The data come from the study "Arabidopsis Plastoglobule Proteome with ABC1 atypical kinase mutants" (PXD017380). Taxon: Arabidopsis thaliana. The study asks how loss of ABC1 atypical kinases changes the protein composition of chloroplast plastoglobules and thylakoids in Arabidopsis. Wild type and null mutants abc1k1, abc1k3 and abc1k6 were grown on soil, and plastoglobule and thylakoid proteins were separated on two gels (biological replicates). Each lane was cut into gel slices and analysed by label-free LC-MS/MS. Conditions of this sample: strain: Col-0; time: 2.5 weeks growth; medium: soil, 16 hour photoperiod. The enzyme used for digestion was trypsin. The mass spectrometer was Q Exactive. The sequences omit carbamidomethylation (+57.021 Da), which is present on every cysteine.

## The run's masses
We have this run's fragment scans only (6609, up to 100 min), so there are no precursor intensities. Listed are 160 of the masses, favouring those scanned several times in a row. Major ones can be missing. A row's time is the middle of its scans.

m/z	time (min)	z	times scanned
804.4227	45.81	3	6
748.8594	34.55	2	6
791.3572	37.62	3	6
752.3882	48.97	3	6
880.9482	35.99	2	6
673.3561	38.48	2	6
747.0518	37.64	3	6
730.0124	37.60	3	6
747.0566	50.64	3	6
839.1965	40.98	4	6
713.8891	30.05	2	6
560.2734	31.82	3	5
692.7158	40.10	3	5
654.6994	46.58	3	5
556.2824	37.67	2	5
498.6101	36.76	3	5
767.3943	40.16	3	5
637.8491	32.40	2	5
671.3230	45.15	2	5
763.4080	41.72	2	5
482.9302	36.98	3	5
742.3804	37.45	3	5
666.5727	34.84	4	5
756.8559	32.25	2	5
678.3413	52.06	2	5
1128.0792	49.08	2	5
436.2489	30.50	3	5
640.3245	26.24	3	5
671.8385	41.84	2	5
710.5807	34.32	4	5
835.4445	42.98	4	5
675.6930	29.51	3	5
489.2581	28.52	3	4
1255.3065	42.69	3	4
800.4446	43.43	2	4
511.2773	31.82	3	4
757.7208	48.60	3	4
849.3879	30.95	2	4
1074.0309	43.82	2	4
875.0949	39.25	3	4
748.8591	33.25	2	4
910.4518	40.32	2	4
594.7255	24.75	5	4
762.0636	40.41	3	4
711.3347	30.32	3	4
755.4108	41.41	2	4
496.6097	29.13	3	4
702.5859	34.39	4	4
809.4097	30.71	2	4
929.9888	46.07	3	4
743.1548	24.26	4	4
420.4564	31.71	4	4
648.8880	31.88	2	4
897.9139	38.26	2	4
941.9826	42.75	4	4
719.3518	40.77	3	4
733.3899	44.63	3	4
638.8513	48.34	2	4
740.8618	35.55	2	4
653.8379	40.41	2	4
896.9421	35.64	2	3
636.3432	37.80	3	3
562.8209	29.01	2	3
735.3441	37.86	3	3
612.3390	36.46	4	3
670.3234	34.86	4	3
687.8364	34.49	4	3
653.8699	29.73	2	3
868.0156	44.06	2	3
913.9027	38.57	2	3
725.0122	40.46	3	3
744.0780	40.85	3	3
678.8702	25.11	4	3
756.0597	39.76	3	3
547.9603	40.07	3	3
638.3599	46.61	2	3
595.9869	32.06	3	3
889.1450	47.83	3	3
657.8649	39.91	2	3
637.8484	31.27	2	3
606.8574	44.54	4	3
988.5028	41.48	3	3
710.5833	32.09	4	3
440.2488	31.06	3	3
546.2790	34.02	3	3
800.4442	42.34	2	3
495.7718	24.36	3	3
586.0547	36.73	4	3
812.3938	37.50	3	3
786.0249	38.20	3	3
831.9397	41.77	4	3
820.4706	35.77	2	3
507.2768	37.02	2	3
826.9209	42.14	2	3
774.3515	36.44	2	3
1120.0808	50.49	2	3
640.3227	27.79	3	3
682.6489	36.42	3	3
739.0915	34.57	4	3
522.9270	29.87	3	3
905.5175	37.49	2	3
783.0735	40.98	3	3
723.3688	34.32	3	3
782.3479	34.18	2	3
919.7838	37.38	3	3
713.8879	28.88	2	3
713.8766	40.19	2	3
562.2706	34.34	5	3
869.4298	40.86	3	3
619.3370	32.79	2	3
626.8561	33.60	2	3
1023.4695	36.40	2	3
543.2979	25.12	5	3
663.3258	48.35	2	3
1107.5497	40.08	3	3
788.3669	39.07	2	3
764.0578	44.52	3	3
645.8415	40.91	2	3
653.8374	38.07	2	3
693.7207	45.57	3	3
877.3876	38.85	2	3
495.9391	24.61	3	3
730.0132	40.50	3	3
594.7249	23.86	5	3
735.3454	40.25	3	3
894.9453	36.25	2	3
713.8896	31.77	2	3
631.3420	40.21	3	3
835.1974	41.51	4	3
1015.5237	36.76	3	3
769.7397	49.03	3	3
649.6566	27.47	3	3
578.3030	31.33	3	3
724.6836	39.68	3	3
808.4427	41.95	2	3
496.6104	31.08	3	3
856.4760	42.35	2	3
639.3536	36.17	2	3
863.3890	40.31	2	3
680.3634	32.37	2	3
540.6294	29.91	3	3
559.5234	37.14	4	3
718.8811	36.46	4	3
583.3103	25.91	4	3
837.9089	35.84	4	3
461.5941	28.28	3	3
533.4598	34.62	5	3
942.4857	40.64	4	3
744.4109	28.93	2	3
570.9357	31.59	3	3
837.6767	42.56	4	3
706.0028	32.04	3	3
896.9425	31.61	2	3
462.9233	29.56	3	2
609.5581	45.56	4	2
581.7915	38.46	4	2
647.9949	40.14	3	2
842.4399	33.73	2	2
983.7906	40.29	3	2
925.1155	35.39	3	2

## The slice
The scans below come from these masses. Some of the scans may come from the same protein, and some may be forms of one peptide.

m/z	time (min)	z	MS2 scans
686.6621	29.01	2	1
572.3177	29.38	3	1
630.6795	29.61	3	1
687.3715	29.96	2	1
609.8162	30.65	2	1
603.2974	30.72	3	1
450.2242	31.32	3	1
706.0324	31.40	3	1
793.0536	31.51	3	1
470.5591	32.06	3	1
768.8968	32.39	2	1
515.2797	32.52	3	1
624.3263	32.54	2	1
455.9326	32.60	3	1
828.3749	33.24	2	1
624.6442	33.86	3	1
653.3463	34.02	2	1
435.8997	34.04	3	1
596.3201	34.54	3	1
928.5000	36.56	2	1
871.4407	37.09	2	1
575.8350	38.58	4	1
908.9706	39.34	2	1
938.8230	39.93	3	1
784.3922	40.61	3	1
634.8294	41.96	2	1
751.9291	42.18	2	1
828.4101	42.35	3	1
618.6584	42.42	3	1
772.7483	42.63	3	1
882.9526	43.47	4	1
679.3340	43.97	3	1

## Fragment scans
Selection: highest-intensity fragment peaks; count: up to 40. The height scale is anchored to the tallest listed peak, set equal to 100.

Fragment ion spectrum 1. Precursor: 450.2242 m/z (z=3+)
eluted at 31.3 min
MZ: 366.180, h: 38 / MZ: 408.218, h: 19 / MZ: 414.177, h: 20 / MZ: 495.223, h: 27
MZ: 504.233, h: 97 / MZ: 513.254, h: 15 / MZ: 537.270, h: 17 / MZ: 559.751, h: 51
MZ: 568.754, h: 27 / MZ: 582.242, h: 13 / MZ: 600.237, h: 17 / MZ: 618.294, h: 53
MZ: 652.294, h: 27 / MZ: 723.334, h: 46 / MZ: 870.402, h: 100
Ion assignments:
- 537.270: y4
- 652.294: y5 +D
- 723.334: y6 +A
- 870.402: y7 +F
- 504.233: y8^2 +H
- 568.754: y9^2 +E
- 618.294: y10^2 +V
- 495.223: y8-H2O^2
- 559.751: y9-H2O^2
- 366.180: int VEH
- 414.177: int EHF
Candidate: LVEHFADEFNK (prob. 0.99)

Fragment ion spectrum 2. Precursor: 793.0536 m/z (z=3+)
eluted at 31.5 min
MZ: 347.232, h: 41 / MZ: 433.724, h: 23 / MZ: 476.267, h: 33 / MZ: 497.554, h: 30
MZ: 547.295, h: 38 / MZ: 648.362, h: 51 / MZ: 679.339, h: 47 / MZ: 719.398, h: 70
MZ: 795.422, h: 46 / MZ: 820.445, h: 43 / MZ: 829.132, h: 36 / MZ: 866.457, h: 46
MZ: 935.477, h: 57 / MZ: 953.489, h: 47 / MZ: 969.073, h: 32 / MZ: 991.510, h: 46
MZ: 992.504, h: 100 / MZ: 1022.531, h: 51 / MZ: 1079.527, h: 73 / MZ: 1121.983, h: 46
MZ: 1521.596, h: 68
Ion assignments:
- 347.232: y3 +SIK
- 476.267: y4 +E
- 648.362: y6 +TA
- 719.398: y7 +A
- 820.445: y8 +T
- 935.477: y9 +N[Deamidated]
- 992.504: y10 +G
- 1079.527: y11 +S
- 795.422: b8
- 866.457: b9 +A
- 953.489: b10 +S
- 1022.531: b11-H2O
Candidate: TPAPVVTEASSEESGN[Deamidated]TATAESIK (prob. 0.80) or TPAPVVTEASSEESGNTATAESIK via the M+1 peak (prob. 0.05)

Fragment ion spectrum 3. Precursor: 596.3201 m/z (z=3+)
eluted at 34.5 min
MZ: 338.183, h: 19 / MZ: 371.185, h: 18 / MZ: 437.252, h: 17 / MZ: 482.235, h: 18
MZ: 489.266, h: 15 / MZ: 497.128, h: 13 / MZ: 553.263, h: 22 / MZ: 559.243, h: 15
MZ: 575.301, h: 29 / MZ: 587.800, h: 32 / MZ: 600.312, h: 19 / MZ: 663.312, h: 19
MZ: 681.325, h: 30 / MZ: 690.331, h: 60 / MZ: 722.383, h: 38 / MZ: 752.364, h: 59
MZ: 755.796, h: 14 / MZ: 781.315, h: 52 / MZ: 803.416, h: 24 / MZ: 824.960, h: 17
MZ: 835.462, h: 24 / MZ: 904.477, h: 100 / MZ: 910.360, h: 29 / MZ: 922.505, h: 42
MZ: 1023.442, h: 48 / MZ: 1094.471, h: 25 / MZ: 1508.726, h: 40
Ion assignments:
- 482.235: y4
- 553.263: y5 +A
- 681.325: y6 +Q
- 752.364: y7 +A
- 338.183: b3 +LSH
- 437.252: b4 +V
- 722.383: b7 +VDA
- 835.462: b8 +L
- 922.505: b9 +S
- 489.266: y5-CH4SO
- 663.312: y6-H2O
Candidate: LSHVVDALSLAQATM[Oxidation]SK (prob. 0.99)

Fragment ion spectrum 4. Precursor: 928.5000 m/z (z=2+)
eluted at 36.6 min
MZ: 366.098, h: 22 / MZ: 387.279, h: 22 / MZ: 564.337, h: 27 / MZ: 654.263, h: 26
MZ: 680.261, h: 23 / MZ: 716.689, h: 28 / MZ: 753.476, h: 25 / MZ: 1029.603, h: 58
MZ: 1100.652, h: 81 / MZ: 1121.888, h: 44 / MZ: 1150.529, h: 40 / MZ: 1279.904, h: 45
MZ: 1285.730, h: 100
Ion assignments:
- 387.279: y3 +LVR
- 1029.603: y10
- 1100.652: y11 +A
- 1285.730: y13 +NA
Candidate: IEAQENAASNAASVILVR (prob. 0.60) or other (prob. 0.40)

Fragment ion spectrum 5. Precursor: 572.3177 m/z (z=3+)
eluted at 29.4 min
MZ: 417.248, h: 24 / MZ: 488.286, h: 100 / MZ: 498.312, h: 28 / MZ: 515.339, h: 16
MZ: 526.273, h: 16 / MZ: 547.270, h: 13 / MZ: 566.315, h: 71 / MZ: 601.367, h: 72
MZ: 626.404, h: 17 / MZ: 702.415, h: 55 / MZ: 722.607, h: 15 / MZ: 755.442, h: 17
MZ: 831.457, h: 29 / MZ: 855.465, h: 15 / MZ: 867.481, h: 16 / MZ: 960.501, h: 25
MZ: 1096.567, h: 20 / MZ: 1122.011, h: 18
Ion assignments:
- 417.248: y3 +LER
- 488.286: y4 +A
- 601.367: y5 +L
- 702.415: y6 +T
- 831.457: y7 +E
- 960.501: y8 +E
- 626.404: b5
- 755.442: b6 +E
- 1096.567: b9-H2O
- 566.315: precursor-H2O^3
Candidate: LRVEKEEETLALER (prob. 0.99)

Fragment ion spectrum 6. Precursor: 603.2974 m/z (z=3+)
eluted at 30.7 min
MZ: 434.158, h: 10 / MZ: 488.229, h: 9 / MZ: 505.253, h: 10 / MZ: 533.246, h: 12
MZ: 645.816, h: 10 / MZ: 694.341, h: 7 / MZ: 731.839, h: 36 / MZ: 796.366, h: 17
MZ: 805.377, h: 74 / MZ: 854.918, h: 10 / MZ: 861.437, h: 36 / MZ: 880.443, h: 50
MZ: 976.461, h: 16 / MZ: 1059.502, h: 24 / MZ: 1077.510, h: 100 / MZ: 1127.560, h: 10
Ion assignments:
- 861.437: y8
- 976.461: y9 +D
- 1077.510: y10 +T
- 645.816: y12^2 +NV
- 731.839: y14^2 +GD
- 488.229: y14^3
- 805.377: y15^2 +F
- 854.918: y16^2 +V
- 1059.502: y10-H2O
- 796.366: y15-H2O^2
Candidate: VVFGDNVTDGGKDDLEK (prob. 0.90)

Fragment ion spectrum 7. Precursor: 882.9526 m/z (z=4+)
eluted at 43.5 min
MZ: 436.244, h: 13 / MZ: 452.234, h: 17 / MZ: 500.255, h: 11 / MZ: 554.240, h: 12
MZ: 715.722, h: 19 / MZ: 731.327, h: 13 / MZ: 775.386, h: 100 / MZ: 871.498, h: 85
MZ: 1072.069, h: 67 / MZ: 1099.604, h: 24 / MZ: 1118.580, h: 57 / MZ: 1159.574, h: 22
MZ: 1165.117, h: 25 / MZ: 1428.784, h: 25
Ion assignments:
- 871.498: y7
- 436.244: y7^2
- 1099.604: y9 +DI
- 1428.784: y12 +SIE
- 1072.069: y18^2
- 554.240: b5-H2O
Candidate: ELVDDLAM[Oxidation]QAVANPQVQYVSIEDIPEEIKQK (prob. 0.60) or other (prob. 0.40)

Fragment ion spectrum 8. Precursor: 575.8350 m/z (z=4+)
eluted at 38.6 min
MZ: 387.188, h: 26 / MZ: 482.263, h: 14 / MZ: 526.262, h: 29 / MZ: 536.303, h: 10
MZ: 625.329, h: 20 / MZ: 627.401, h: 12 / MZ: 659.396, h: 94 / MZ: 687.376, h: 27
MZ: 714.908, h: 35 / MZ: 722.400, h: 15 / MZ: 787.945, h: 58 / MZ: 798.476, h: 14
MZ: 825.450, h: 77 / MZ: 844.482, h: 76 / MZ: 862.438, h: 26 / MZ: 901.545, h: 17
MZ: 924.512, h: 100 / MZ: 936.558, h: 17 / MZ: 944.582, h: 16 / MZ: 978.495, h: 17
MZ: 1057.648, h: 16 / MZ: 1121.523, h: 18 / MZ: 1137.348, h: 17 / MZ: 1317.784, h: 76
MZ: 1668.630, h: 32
Ion assignments:
- 944.582: y8
- 1317.784: y11 +PYI
- 659.396: y11^2
- 787.945: y13^2 +EQ
- 844.482: y14^2 +L
- 936.558: y16^2 +AL
- 798.476: y7-H2O
- 714.908: y12-NH3^2
- 482.263: b5-H2O
- 387.188: int DSLA
Candidate: LDSLALLEQPYIKDDKVIVK (prob. 0.90)

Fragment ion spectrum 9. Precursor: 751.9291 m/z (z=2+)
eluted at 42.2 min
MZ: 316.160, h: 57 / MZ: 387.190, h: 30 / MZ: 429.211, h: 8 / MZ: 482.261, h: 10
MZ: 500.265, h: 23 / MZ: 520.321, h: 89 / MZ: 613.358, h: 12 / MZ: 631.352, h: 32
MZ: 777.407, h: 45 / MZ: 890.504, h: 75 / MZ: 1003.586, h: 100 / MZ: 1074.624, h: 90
Ion assignments:
- 520.321: y4
- 777.407: y6 +EQ
- 890.504: y7 +L
- 1003.586: y8 +L
- 1074.624: y9 +A
- 500.265: b5
- 613.358: b6 +L
- 631.352: y5-NH3
- 482.261: b5-H2O
- 387.190: int DSLA
Candidate: LDSLALLEQPYIK (prob. 0.90)

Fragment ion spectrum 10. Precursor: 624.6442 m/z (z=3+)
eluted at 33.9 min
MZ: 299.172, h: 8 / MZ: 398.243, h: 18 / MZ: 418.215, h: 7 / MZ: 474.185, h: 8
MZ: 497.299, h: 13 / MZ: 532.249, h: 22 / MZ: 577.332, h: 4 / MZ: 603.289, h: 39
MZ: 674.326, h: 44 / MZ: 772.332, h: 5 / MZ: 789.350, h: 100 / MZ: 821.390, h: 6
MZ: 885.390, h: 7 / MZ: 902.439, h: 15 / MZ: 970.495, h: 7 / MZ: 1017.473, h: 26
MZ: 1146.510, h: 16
Ion assignments:
- 418.215: y3 +NER
- 532.249: y4 +N
- 603.289: y5 +A
- 674.326: y6 +A
- 789.350: y7 +D
- 902.439: y8 +I
- 1017.473: y9 +D
- 1146.510: y10 +E
- 398.243: b5
- 970.495: b11
- 772.332: y7-NH3
Candidate: GVAVAVASAEDIDAANNER (prob. 0.99)

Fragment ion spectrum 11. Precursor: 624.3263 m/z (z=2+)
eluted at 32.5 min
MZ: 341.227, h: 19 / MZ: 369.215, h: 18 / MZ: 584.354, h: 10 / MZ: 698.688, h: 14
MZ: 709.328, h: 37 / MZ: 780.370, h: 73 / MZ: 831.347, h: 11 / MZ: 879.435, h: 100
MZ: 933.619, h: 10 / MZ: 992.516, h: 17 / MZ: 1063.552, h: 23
Ion assignments:
- 709.328: y6
- 780.370: y7 +A
- 879.435: y8 +V
- 992.516: y9 +L
- 1063.552: y10 +A
- 369.215: b4
Candidate: SPALVAFQSGDR (prob. 0.90)

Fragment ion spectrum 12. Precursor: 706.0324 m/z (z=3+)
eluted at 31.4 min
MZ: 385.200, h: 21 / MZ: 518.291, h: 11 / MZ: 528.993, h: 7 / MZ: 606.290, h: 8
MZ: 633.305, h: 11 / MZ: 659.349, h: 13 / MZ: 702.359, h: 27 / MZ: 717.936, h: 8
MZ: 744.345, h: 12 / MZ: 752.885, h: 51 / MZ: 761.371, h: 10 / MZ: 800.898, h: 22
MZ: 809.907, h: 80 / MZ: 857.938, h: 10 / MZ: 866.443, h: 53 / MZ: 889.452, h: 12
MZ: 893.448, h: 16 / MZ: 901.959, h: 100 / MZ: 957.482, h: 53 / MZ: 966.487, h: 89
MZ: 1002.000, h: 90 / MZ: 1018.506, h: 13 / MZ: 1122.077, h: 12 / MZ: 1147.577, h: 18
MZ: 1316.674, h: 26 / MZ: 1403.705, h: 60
Ion assignments:
- 518.291: y4
- 633.305: y5 +D
- 761.371: y6 +Q
- 889.452: y7 +K
- 1018.506: y8 +E
- 1316.674: y11 +GLQ
- 1403.705: y12 +S
- 702.359: y12^2
- 752.885: y13^2 +T
- 809.907: y14^2 +N
- 866.443: y15^2 +L
- 901.959: y16^2 +A
- 966.487: y17^2 +E
- 1002.000: y18^2 +A
- 744.345: y6-NH3
- 800.898: y14-H2O^2
- 857.938: y15-NH3^2
- 893.448: y16-NH3^2
- 957.482: y17-H2O^2
Candidate: IAEALNTSGLQEKQDELEK (prob. 0.99)

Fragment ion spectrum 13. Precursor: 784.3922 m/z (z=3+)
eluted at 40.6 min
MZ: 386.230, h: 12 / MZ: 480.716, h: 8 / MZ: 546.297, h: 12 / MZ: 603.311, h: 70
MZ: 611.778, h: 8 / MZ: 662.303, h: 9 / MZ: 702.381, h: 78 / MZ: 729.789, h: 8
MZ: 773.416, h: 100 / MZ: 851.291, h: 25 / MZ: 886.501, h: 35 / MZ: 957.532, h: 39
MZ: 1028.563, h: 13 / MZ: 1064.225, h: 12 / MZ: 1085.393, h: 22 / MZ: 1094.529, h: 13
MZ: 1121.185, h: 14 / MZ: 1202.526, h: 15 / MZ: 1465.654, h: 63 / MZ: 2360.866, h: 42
Ion assignments:
- 546.297: y4
- 603.311: y5 +G
- 702.381: y6 +V
- 773.416: y7 +A
- 886.501: y8 +I
- 957.532: y9 +A
- 1028.563: y10 +A
- 662.303: b11^2
- 1465.654: b13 +AA
Candidate: LKSEIDDEYTEAAIAVGLEER (prob. 0.90)

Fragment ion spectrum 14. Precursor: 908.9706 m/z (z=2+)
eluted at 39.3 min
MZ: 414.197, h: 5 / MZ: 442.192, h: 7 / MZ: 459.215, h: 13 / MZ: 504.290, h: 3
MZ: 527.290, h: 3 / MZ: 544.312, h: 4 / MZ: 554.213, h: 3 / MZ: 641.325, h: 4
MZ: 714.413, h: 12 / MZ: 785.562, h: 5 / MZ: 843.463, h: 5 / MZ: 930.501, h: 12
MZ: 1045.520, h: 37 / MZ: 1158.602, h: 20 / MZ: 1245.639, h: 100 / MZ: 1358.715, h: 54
Ion assignments:
- 714.413: y6
- 843.463: y7 +E
- 930.501: y8 +S
- 1045.520: y9 +D
- 1158.602: y10 +I
- 1245.639: y11 +S
- 1358.715: y12 +L
- 459.215: b5
- 442.192: b5-NH3
- 641.325: b7-H2O
Candidate: SSGNLLSIDSEPIEISR (prob. 0.90)

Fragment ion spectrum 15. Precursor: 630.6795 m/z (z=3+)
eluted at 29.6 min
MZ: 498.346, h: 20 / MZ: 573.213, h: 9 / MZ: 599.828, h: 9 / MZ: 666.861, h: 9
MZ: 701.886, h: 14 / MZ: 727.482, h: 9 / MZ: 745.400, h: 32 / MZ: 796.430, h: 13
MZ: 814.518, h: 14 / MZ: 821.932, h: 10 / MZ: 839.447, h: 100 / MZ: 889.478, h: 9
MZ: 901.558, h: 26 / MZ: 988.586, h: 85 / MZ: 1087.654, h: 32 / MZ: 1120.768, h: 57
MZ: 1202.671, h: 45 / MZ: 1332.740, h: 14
Ion assignments:
- 498.346: y4
- 727.482: y6 +TK
- 814.518: y7 +S
- 901.558: y8 +S
- 988.586: y9 +S
- 1087.654: y10 +V
- 1202.671: y11 +D
- 701.886: y13^2 +AE
- 745.400: y14^2 +S
- 839.447: y16^2 +ST
Candidate: IVSTSAEDVSSSTKPLIR (prob. 0.99)

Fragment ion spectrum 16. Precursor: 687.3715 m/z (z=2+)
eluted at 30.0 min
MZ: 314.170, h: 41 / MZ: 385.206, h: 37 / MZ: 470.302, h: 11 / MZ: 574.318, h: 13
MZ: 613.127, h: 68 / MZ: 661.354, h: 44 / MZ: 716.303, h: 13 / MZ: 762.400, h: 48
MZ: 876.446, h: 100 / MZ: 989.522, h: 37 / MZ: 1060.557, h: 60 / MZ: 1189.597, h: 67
Ion assignments:
- 574.318: y5
- 661.354: y6 +S
- 762.400: y7 +T
- 876.446: y8 +N
- 989.522: y9 +L
- 1060.557: y10 +A
- 1189.597: y11 +E
- 314.170: b3 +IAE
- 385.206: b4 +A
Candidate: IAEALNTSGLQEK (prob. 0.99)

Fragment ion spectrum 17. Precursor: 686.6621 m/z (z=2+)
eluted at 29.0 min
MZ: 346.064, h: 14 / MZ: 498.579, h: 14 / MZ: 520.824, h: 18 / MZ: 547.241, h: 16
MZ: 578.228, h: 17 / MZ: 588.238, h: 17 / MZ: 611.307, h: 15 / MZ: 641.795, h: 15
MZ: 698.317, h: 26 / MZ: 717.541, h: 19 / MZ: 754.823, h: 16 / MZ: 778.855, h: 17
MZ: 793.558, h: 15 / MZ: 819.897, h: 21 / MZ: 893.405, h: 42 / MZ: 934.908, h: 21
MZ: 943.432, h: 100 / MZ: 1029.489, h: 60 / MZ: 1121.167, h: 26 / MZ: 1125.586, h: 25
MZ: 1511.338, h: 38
Ion assignments: none made
Candidate: unidentified

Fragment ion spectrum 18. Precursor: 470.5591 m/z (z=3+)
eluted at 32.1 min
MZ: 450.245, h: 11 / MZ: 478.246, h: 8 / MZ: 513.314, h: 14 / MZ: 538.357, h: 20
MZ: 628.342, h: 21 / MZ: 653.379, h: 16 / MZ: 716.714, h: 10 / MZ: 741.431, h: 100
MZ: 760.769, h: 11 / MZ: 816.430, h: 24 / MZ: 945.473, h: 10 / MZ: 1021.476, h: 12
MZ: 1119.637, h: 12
Ion assignments:
- 538.357: y4
- 653.379: y5 +D
- 816.430: y6 +Y
Candidate: VTDM[Oxidation]MYDLIHR (prob. 0.45) or VTDMM[Oxidation]YDLIHR (prob. 0.45)

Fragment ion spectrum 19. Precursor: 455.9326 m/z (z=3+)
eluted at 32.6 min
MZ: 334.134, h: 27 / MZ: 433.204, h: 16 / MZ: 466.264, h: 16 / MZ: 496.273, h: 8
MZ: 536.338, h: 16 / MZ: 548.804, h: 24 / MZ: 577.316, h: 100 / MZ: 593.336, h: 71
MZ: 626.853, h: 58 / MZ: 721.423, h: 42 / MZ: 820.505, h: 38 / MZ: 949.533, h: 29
Ion assignments:
- 496.273: y4
- 593.336: y5 +P
- 721.423: y6 +K
- 820.505: y7 +V
- 949.533: y8 +E
- 548.804: y9^2 +F
- 577.316: y10^2 +G
- 626.853: y11^2 +V
- 466.264: y8-H2O^2
- 433.204: int VGFE
Candidate: IVGFEVKPYSVK (prob. 0.99)

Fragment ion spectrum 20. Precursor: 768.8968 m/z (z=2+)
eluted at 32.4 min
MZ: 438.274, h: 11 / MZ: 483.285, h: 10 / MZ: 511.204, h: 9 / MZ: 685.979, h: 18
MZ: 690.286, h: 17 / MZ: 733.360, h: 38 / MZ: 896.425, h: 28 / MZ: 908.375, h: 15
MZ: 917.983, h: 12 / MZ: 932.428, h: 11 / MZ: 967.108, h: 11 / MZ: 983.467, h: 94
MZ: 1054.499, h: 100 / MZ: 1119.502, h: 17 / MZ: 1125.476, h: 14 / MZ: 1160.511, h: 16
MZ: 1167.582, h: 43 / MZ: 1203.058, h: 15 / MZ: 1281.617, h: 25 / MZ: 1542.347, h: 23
Ion assignments:
- 733.360: y7
- 896.425: y8 +Y
- 983.467: y9 +S
- 1054.499: y10 +A
- 1167.582: y11 +L
- 1281.617: y12 +N
- 483.285: b5
Candidate: AALNLASYGSSHAFK (prob. 0.90)

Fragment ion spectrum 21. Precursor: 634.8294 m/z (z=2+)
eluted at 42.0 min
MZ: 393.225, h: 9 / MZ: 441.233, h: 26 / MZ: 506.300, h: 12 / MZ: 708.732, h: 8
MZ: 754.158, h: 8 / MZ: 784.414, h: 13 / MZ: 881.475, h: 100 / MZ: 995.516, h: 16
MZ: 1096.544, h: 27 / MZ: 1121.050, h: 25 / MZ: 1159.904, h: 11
Ion assignments:
- 393.225: y3 +AFR
- 506.300: y4 +L
- 784.414: y6 +FM
- 881.475: y7 +P
- 441.233: y7^2
- 995.516: y8 +N
- 1096.544: y9 +T
Candidate: TATNPFMLAFR (prob. 0.99)

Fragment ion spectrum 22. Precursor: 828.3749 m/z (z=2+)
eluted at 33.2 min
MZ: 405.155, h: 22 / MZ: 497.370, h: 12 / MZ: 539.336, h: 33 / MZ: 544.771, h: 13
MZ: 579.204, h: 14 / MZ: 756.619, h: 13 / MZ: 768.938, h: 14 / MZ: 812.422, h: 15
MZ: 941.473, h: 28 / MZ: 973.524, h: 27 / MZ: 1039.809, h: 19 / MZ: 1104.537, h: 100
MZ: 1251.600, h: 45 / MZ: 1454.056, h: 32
Ion assignments:
- 539.336: y5
- 812.422: y8 +GTD
- 941.473: y9 +E
- 1104.537: y10 +Y
- 1251.600: y11 +F
Candidate: M[Oxidation]EQFYEGTDGPPLR (prob. 0.90)

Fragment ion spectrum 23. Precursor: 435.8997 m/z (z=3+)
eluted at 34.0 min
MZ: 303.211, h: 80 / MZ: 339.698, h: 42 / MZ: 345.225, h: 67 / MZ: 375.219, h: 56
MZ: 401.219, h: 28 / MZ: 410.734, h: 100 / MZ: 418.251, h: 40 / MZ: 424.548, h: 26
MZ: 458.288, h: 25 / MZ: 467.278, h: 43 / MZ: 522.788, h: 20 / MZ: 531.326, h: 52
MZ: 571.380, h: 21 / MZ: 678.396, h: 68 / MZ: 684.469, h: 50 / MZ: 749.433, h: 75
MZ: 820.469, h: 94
Ion assignments:
- 303.211: y2 +KR
- 531.326: y4 +LD
- 678.396: y5 +F
- 339.698: y5^2
- 749.433: y6 +A
- 375.219: y6^2
- 820.469: y7 +A
- 410.734: y7^2
- 467.278: y8^2 +I
- 401.219: y3-NH3
- 522.788: y9-H2O^2
Candidate: NEEIAAFLDKR (prob. 0.99)

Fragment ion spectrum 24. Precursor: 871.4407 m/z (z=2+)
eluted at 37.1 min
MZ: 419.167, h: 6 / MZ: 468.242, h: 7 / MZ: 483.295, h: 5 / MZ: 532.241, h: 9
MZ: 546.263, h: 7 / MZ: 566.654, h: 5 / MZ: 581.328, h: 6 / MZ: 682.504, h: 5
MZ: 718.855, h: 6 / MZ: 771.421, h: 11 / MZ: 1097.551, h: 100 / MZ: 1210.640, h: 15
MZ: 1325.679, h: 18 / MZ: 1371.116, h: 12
Ion assignments:
- 771.421: y7
- 1097.551: y10 +PDN
- 1210.640: y11 +L
- 1325.679: y12 +D
- 532.241: b5
- 581.328: b6-CH4SO
Candidate: IGM[Oxidation]VDLPDNPDGELIK (prob. 0.90)

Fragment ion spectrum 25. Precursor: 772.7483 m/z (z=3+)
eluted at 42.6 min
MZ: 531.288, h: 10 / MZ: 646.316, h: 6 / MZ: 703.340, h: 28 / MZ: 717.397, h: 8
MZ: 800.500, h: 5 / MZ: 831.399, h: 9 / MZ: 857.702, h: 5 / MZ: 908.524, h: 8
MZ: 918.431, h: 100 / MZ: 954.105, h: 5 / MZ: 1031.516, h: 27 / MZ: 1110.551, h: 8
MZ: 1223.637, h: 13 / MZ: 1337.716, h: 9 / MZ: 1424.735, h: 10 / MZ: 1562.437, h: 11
Ion assignments:
- 531.288: y5
- 646.316: y6 +D
- 703.340: y7 +G
- 831.399: y8 +Q
- 918.431: y9 +S
- 1031.516: y10 +I
- 800.500: b7
Candidate: TLYPVLLSNGNLISQGDIEGGR (prob. 0.90)

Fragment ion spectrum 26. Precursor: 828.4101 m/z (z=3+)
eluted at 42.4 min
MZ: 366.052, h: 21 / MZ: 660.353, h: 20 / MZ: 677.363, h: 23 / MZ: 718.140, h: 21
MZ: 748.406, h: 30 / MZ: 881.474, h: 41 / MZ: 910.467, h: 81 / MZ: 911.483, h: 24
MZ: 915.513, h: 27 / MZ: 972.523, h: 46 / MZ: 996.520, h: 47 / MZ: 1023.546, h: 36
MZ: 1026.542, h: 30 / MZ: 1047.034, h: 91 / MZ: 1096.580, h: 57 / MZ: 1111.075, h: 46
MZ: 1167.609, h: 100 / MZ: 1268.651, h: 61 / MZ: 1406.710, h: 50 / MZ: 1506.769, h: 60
Ion assignments:
- 881.474: y7
- 1096.580: y9 +TN
- 1167.609: y10 +A
- 1268.651: y11 +T
- 1111.075: y20^2
Candidate: FDETTTQGVVHTATNPFMLAFR (prob. 0.60) or other (prob. 0.40)

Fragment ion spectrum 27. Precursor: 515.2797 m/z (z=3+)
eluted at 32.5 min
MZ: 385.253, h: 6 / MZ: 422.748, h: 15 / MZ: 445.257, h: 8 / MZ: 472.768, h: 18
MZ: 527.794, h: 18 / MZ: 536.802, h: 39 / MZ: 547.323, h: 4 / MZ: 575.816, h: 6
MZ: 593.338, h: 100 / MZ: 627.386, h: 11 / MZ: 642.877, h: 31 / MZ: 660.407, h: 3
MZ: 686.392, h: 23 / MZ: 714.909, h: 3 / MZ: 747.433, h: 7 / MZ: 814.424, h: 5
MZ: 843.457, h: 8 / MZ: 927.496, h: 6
Ion assignments:
- 445.257: y3 +NRR
- 472.768: y8^2
- 536.802: y9^2 +Q
- 593.338: y10^2 +L
- 642.877: y11^2 +V
- 686.392: y12^2 +S
- 714.909: y13^2 +G
- 814.424: b8
- 927.496: y8-NH3
- 527.794: y9-H2O^2
Candidate: DGSVLQLTAVDNRR (prob. 0.99)

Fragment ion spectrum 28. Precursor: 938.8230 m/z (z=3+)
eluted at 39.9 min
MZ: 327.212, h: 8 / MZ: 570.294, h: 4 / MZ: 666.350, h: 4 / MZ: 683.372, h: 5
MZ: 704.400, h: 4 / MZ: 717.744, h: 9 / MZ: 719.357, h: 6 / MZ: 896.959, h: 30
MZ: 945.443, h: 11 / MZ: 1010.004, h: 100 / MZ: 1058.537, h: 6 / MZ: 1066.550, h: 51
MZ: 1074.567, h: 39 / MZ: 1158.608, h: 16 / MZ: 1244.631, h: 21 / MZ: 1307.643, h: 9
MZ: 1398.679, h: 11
Ion assignments:
- 704.400: y6
- 1074.567: y9 +PSW
- 896.959: y17^2
- 1010.004: y19^2 +PE
- 1066.550: y20^2 +I
- 1244.631: y24^2
- 570.294: b6
- 683.372: b7 +I
- 666.350: b7-NH3
Candidate: LNVADGIIPEPLGGAHADPSWTSQQIK (prob. 0.90)

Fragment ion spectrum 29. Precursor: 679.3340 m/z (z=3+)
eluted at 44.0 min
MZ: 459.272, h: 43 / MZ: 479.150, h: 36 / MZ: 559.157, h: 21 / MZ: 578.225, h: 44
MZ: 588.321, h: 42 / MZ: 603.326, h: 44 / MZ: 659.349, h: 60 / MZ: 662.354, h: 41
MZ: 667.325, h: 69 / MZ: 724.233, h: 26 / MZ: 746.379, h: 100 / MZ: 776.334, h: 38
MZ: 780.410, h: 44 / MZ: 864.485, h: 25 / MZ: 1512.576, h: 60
Ion assignments:
- 459.272: y4
- 588.321: y5 +E
- 659.349: y6 +A
- 746.379: y7 +S
- 776.334: b6
Candidate: M[Oxidation]ALWEEISSNLSAEGINR (prob. 0.90)

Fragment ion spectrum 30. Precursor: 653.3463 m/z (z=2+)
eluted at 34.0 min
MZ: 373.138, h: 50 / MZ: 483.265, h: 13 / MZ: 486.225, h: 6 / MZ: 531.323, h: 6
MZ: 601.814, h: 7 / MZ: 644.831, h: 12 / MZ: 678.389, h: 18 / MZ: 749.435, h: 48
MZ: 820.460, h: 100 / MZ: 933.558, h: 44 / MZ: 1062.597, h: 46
The same neutral mass as scan 23, at another charge and at about the same time. Recurring here: scan 23's y4, y5, y6 and y7.
Ion assignments:
- 531.323: y4
- 678.389: y5 +F
- 749.435: y6 +A
- 820.460: y7 +A
- 933.558: y8 +I
- 1062.597: y9 +E
- 373.138: b3 +NEE
- 486.225: b4 +I
- 644.831: precursor-NH3^2
Candidate: NEEIAAFLDKR (prob. 0.99)

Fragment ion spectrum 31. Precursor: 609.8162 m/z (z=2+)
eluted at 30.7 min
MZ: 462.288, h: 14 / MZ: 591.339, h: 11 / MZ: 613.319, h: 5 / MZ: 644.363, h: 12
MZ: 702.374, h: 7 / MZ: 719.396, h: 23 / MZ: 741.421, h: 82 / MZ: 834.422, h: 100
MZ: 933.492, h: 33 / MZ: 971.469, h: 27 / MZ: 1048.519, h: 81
Ion assignments:
- 462.288: y4
- 591.339: y5 +E
- 719.396: y6 +Q
- 834.422: y7 +D
- 933.492: y8 +V
- 1048.519: y9 +D
- 971.469: b9
- 702.374: y6-NH3
Candidate: GLDVDQETLTK (prob. 0.99)

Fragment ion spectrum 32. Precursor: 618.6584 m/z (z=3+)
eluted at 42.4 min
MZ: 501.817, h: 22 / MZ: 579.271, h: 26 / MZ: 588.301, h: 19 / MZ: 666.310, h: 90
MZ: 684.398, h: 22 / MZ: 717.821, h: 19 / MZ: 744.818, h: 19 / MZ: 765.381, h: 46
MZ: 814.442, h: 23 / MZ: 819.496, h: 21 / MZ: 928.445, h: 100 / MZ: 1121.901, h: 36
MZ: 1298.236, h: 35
Ion assignments:
- 666.310: y7
- 765.381: y8 +V
- 928.445: y9 +Y
- 684.398: b6
Candidate: LESLLQELYVSNSSSGK (prob. 0.90)

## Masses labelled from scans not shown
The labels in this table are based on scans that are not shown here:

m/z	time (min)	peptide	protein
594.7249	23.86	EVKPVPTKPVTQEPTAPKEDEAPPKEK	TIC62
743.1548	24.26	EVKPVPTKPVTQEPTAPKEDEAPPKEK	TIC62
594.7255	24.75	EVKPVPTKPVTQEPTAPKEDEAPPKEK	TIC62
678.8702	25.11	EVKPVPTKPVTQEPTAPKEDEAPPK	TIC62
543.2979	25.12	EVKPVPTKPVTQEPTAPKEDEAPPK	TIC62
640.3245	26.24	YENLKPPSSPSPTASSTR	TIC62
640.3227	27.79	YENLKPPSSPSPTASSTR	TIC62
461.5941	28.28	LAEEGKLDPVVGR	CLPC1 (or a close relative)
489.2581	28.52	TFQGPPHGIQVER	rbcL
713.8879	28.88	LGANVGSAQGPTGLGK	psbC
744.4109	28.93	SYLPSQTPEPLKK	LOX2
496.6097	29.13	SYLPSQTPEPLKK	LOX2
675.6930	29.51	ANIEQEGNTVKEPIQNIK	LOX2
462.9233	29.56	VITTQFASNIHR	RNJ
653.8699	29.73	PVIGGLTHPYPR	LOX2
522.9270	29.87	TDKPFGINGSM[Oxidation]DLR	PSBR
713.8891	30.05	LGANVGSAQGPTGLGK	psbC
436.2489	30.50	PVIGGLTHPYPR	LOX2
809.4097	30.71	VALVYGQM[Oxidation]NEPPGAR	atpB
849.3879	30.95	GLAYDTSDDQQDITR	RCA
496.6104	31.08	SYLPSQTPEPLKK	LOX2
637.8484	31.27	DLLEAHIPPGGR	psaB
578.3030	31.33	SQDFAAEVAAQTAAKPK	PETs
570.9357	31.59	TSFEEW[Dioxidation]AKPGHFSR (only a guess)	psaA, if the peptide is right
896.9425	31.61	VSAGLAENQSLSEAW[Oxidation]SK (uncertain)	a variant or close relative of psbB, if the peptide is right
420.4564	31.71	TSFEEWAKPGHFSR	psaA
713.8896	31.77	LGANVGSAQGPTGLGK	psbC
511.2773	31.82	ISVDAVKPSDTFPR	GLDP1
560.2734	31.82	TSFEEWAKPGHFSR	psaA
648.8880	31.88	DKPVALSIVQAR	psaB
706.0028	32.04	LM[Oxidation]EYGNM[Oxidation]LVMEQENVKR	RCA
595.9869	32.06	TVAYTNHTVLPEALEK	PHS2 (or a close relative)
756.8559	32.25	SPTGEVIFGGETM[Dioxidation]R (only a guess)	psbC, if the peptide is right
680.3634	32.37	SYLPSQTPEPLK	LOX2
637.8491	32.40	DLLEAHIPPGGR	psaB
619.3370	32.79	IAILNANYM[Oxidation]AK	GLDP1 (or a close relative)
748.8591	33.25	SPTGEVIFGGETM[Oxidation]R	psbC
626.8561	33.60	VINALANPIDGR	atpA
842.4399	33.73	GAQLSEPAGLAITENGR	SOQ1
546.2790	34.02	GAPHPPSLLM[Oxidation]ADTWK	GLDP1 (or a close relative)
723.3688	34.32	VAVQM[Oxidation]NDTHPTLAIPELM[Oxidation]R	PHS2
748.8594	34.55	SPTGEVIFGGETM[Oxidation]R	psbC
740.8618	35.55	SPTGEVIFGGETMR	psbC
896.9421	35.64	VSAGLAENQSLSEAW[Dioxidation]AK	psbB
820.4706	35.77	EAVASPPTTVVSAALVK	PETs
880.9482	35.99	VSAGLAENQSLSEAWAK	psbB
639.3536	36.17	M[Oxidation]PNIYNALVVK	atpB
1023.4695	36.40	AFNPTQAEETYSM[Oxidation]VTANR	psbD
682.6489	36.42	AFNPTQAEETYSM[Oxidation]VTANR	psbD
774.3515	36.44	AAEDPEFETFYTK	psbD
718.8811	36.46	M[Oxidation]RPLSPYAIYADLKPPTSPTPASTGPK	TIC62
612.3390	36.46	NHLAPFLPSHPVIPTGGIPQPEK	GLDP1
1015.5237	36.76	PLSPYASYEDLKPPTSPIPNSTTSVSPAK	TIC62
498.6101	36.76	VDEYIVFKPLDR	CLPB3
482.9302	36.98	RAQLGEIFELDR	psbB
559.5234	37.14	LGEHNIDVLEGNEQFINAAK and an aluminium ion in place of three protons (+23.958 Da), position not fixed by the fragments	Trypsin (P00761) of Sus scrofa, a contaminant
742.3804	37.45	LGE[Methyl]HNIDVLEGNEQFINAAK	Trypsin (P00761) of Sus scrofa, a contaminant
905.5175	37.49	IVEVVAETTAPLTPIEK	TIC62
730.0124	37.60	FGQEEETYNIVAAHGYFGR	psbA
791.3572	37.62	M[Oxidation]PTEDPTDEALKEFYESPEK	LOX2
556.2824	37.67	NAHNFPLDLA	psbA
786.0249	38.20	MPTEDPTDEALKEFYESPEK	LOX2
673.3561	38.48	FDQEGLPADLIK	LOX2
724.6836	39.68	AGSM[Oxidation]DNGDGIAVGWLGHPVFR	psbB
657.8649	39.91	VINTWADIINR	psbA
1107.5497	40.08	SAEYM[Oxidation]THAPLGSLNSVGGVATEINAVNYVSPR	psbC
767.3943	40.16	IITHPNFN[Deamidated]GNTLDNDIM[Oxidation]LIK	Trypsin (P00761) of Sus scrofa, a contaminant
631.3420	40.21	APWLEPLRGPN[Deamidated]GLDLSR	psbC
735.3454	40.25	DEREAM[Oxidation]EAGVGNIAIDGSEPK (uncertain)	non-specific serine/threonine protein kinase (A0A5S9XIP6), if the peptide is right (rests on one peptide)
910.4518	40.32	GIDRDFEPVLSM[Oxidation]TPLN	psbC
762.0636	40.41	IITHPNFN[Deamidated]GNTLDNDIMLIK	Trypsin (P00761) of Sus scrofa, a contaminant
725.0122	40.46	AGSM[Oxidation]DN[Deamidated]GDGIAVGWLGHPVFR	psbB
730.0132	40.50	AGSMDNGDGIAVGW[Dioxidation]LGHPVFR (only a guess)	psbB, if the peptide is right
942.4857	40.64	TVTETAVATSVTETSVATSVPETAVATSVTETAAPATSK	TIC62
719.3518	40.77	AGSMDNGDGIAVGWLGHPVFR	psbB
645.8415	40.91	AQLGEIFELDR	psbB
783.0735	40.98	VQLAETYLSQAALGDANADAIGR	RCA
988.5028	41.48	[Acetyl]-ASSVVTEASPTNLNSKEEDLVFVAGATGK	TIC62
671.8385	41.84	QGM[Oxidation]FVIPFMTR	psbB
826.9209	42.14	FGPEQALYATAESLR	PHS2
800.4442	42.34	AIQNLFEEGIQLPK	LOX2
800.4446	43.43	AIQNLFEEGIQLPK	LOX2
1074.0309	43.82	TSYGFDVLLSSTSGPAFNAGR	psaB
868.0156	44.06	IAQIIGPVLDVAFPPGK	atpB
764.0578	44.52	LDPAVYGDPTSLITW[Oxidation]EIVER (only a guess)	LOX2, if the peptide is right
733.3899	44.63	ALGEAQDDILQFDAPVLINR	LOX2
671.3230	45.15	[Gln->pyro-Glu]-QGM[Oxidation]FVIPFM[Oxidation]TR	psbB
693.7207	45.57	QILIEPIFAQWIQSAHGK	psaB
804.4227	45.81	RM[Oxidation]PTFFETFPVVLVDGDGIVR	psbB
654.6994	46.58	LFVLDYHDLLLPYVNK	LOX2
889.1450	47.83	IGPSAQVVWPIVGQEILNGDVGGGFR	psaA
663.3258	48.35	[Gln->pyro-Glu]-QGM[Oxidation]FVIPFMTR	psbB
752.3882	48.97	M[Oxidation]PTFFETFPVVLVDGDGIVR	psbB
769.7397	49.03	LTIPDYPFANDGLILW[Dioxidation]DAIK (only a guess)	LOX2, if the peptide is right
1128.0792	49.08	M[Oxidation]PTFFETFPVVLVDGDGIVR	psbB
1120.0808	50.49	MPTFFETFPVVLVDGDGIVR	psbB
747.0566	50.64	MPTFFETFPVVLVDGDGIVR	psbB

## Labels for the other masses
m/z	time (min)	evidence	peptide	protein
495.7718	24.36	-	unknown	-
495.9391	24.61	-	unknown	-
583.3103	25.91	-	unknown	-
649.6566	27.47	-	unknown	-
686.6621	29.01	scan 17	unknown	-
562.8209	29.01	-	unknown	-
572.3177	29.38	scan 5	LRVEKEEETLALER	SLH domain-containing protein (Q9FHB9)
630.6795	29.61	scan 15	IVSTSAEDVSSSTKPLIR	KEA2
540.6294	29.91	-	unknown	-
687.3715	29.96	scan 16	IAEALNTSGLQEK	CAC3
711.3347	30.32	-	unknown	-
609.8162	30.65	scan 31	GLDVDQETLTK	PREP1
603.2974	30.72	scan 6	VVFGDNVTDGGKDDLEK	FTSH12
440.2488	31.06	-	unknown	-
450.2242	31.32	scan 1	LVEHFADEFNK	HSP70-17
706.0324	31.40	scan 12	IAEALNTSGLQEKQDELEK	CAC3
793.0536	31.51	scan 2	TPAPVVTEASSEESGN[Deamidated]TATAESIK (uncertain)	PETs
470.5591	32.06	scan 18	VTDM[Oxidation]MYDLIHR (site uncertain)	AKHSDH1
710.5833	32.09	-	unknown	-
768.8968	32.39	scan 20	AALNLASYGSSHAFK	RNJ
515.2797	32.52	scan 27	DGSVLQLTAVDNRR	FTSH5
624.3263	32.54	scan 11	SPALVAFQSGDR	HSP70-17
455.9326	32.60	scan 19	IVGFEVKPYSVK	chorismate mutase (A0A7G2FDR8) (or a close relative)
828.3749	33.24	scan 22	M[Oxidation]EQFYEGTDGPPLR	RNJ
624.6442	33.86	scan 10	GVAVAVASAEDIDAANNER	PREP1
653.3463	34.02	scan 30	NEEIAAFLDKR	PETs
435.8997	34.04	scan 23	NEEIAAFLDKR	PETs
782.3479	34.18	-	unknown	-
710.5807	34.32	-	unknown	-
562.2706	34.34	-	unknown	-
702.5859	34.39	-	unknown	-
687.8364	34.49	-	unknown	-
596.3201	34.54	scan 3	LSHVVDALSLAQATM[Oxidation]SK	PAA2
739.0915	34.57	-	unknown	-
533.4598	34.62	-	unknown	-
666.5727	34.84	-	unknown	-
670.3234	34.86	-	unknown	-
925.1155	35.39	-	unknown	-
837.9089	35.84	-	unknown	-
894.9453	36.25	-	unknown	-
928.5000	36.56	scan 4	IEAQENAASNAASVILVR (uncertain)	PAA2, if the peptide is right
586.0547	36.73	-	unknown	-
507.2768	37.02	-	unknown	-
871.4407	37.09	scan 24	IGM[Oxidation]VDLPDNPDGELIK	FTSH12
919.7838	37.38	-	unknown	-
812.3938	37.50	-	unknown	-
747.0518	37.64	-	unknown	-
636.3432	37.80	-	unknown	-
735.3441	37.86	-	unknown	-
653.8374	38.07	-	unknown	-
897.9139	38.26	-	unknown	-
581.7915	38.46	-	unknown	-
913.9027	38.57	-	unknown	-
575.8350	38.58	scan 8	LDSLALLEQPYIKDDKVIVK	PETs
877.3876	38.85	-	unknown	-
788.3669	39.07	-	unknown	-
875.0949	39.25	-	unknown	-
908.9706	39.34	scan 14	SSGNLLSIDSEPIEISR	AT3G11560 protein (Q8H0W4)
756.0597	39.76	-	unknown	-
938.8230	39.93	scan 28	LNVADGIIPEPLGGAHADPSWTSQQIK	CAC3
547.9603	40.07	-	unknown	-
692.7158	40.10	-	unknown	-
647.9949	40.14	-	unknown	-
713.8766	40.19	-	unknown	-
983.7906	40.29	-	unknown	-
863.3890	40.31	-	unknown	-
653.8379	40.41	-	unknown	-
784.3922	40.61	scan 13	LKSEIDDEYTEAAIAVGLEER	CAC3
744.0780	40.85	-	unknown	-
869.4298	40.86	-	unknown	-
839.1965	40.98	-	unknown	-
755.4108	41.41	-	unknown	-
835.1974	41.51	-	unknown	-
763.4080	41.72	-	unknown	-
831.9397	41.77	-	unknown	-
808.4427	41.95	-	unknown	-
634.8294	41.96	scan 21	TATNPFMLAFR	PETs
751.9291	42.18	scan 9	LDSLALLEQPYIK	PETs
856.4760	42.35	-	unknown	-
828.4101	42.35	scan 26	FDETTTQGVVHTATNPFMLAFR (uncertain)	PETs, if the peptide is right
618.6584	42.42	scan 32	LESLLQELYVSNSSSGK	AT3G11560 protein (Q8H0W4)
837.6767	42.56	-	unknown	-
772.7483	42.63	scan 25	TLYPVLLSNGNLISQGDIEGGR	MPA1
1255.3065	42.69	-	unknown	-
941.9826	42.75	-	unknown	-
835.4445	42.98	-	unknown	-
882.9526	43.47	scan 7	ELVDDLAM[Oxidation]QAVANPQVQYVSIEDIPEEIKQK (uncertain)	PETs, if the peptide is right
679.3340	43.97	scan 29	M[Oxidation]ALWEEISSNLSAEGINR	RNJ
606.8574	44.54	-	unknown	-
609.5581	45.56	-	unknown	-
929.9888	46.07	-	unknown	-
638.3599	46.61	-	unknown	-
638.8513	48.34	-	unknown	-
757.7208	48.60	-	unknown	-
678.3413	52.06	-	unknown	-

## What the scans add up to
- Scans 1 and 11: 2 peptides of Heat shock 70 kDa protein 17 (HSP70-17, F4JMJ1). These scans cover residues 62-73 and 273-283 of its 867 residues.
- Scans 2, 8, 9, 21, 23 and 30: 5 peptides of Polyprotein of EF-Ts, chloroplastic (PETs, Q9SZD6). These scans cover residues 336-346, 348-358, 494-517 and 668-687 of its 953 residues. Scans 7 and 26 may belong here too.
- Scans 6 and 24: 2 peptides of ATP-dependent zinc metalloprotease FTSH 12, chloroplastic (FTSH12, Q9SAJ3). These scans cover residues 836-852 and 878-893 of its 1008 residues.
- Scans 10 and 31: 2 peptides of Presequence protease 1, chloroplastic/mitochondrial (PREP1, Q9LJL3). These scans cover residues 978-988 and 1052-1070 of its 1080 residues.
- Scans 12, 13, 16 and 28: 4 peptides of Acetyl-coenzyme A carboxylase carboxyl transferase subunit alpha, chloroplastic (CAC3, Q9LD43). These scans cover residues 350-376, 470-490 and 710-728 of its 769 residues.
- Scans 14 and 32: 2 peptides of AT3G11560 protein (At3g11560, Q8H0W4). These scans cover residues 557-573 and 674-690 of its 872 residues.
- Scans 20, 22 and 29: 3 peptides of Ribonuclease J (RNJ, Q84W56). These scans cover residues 98-111, 410-424 and 847-864 of its 911 residues.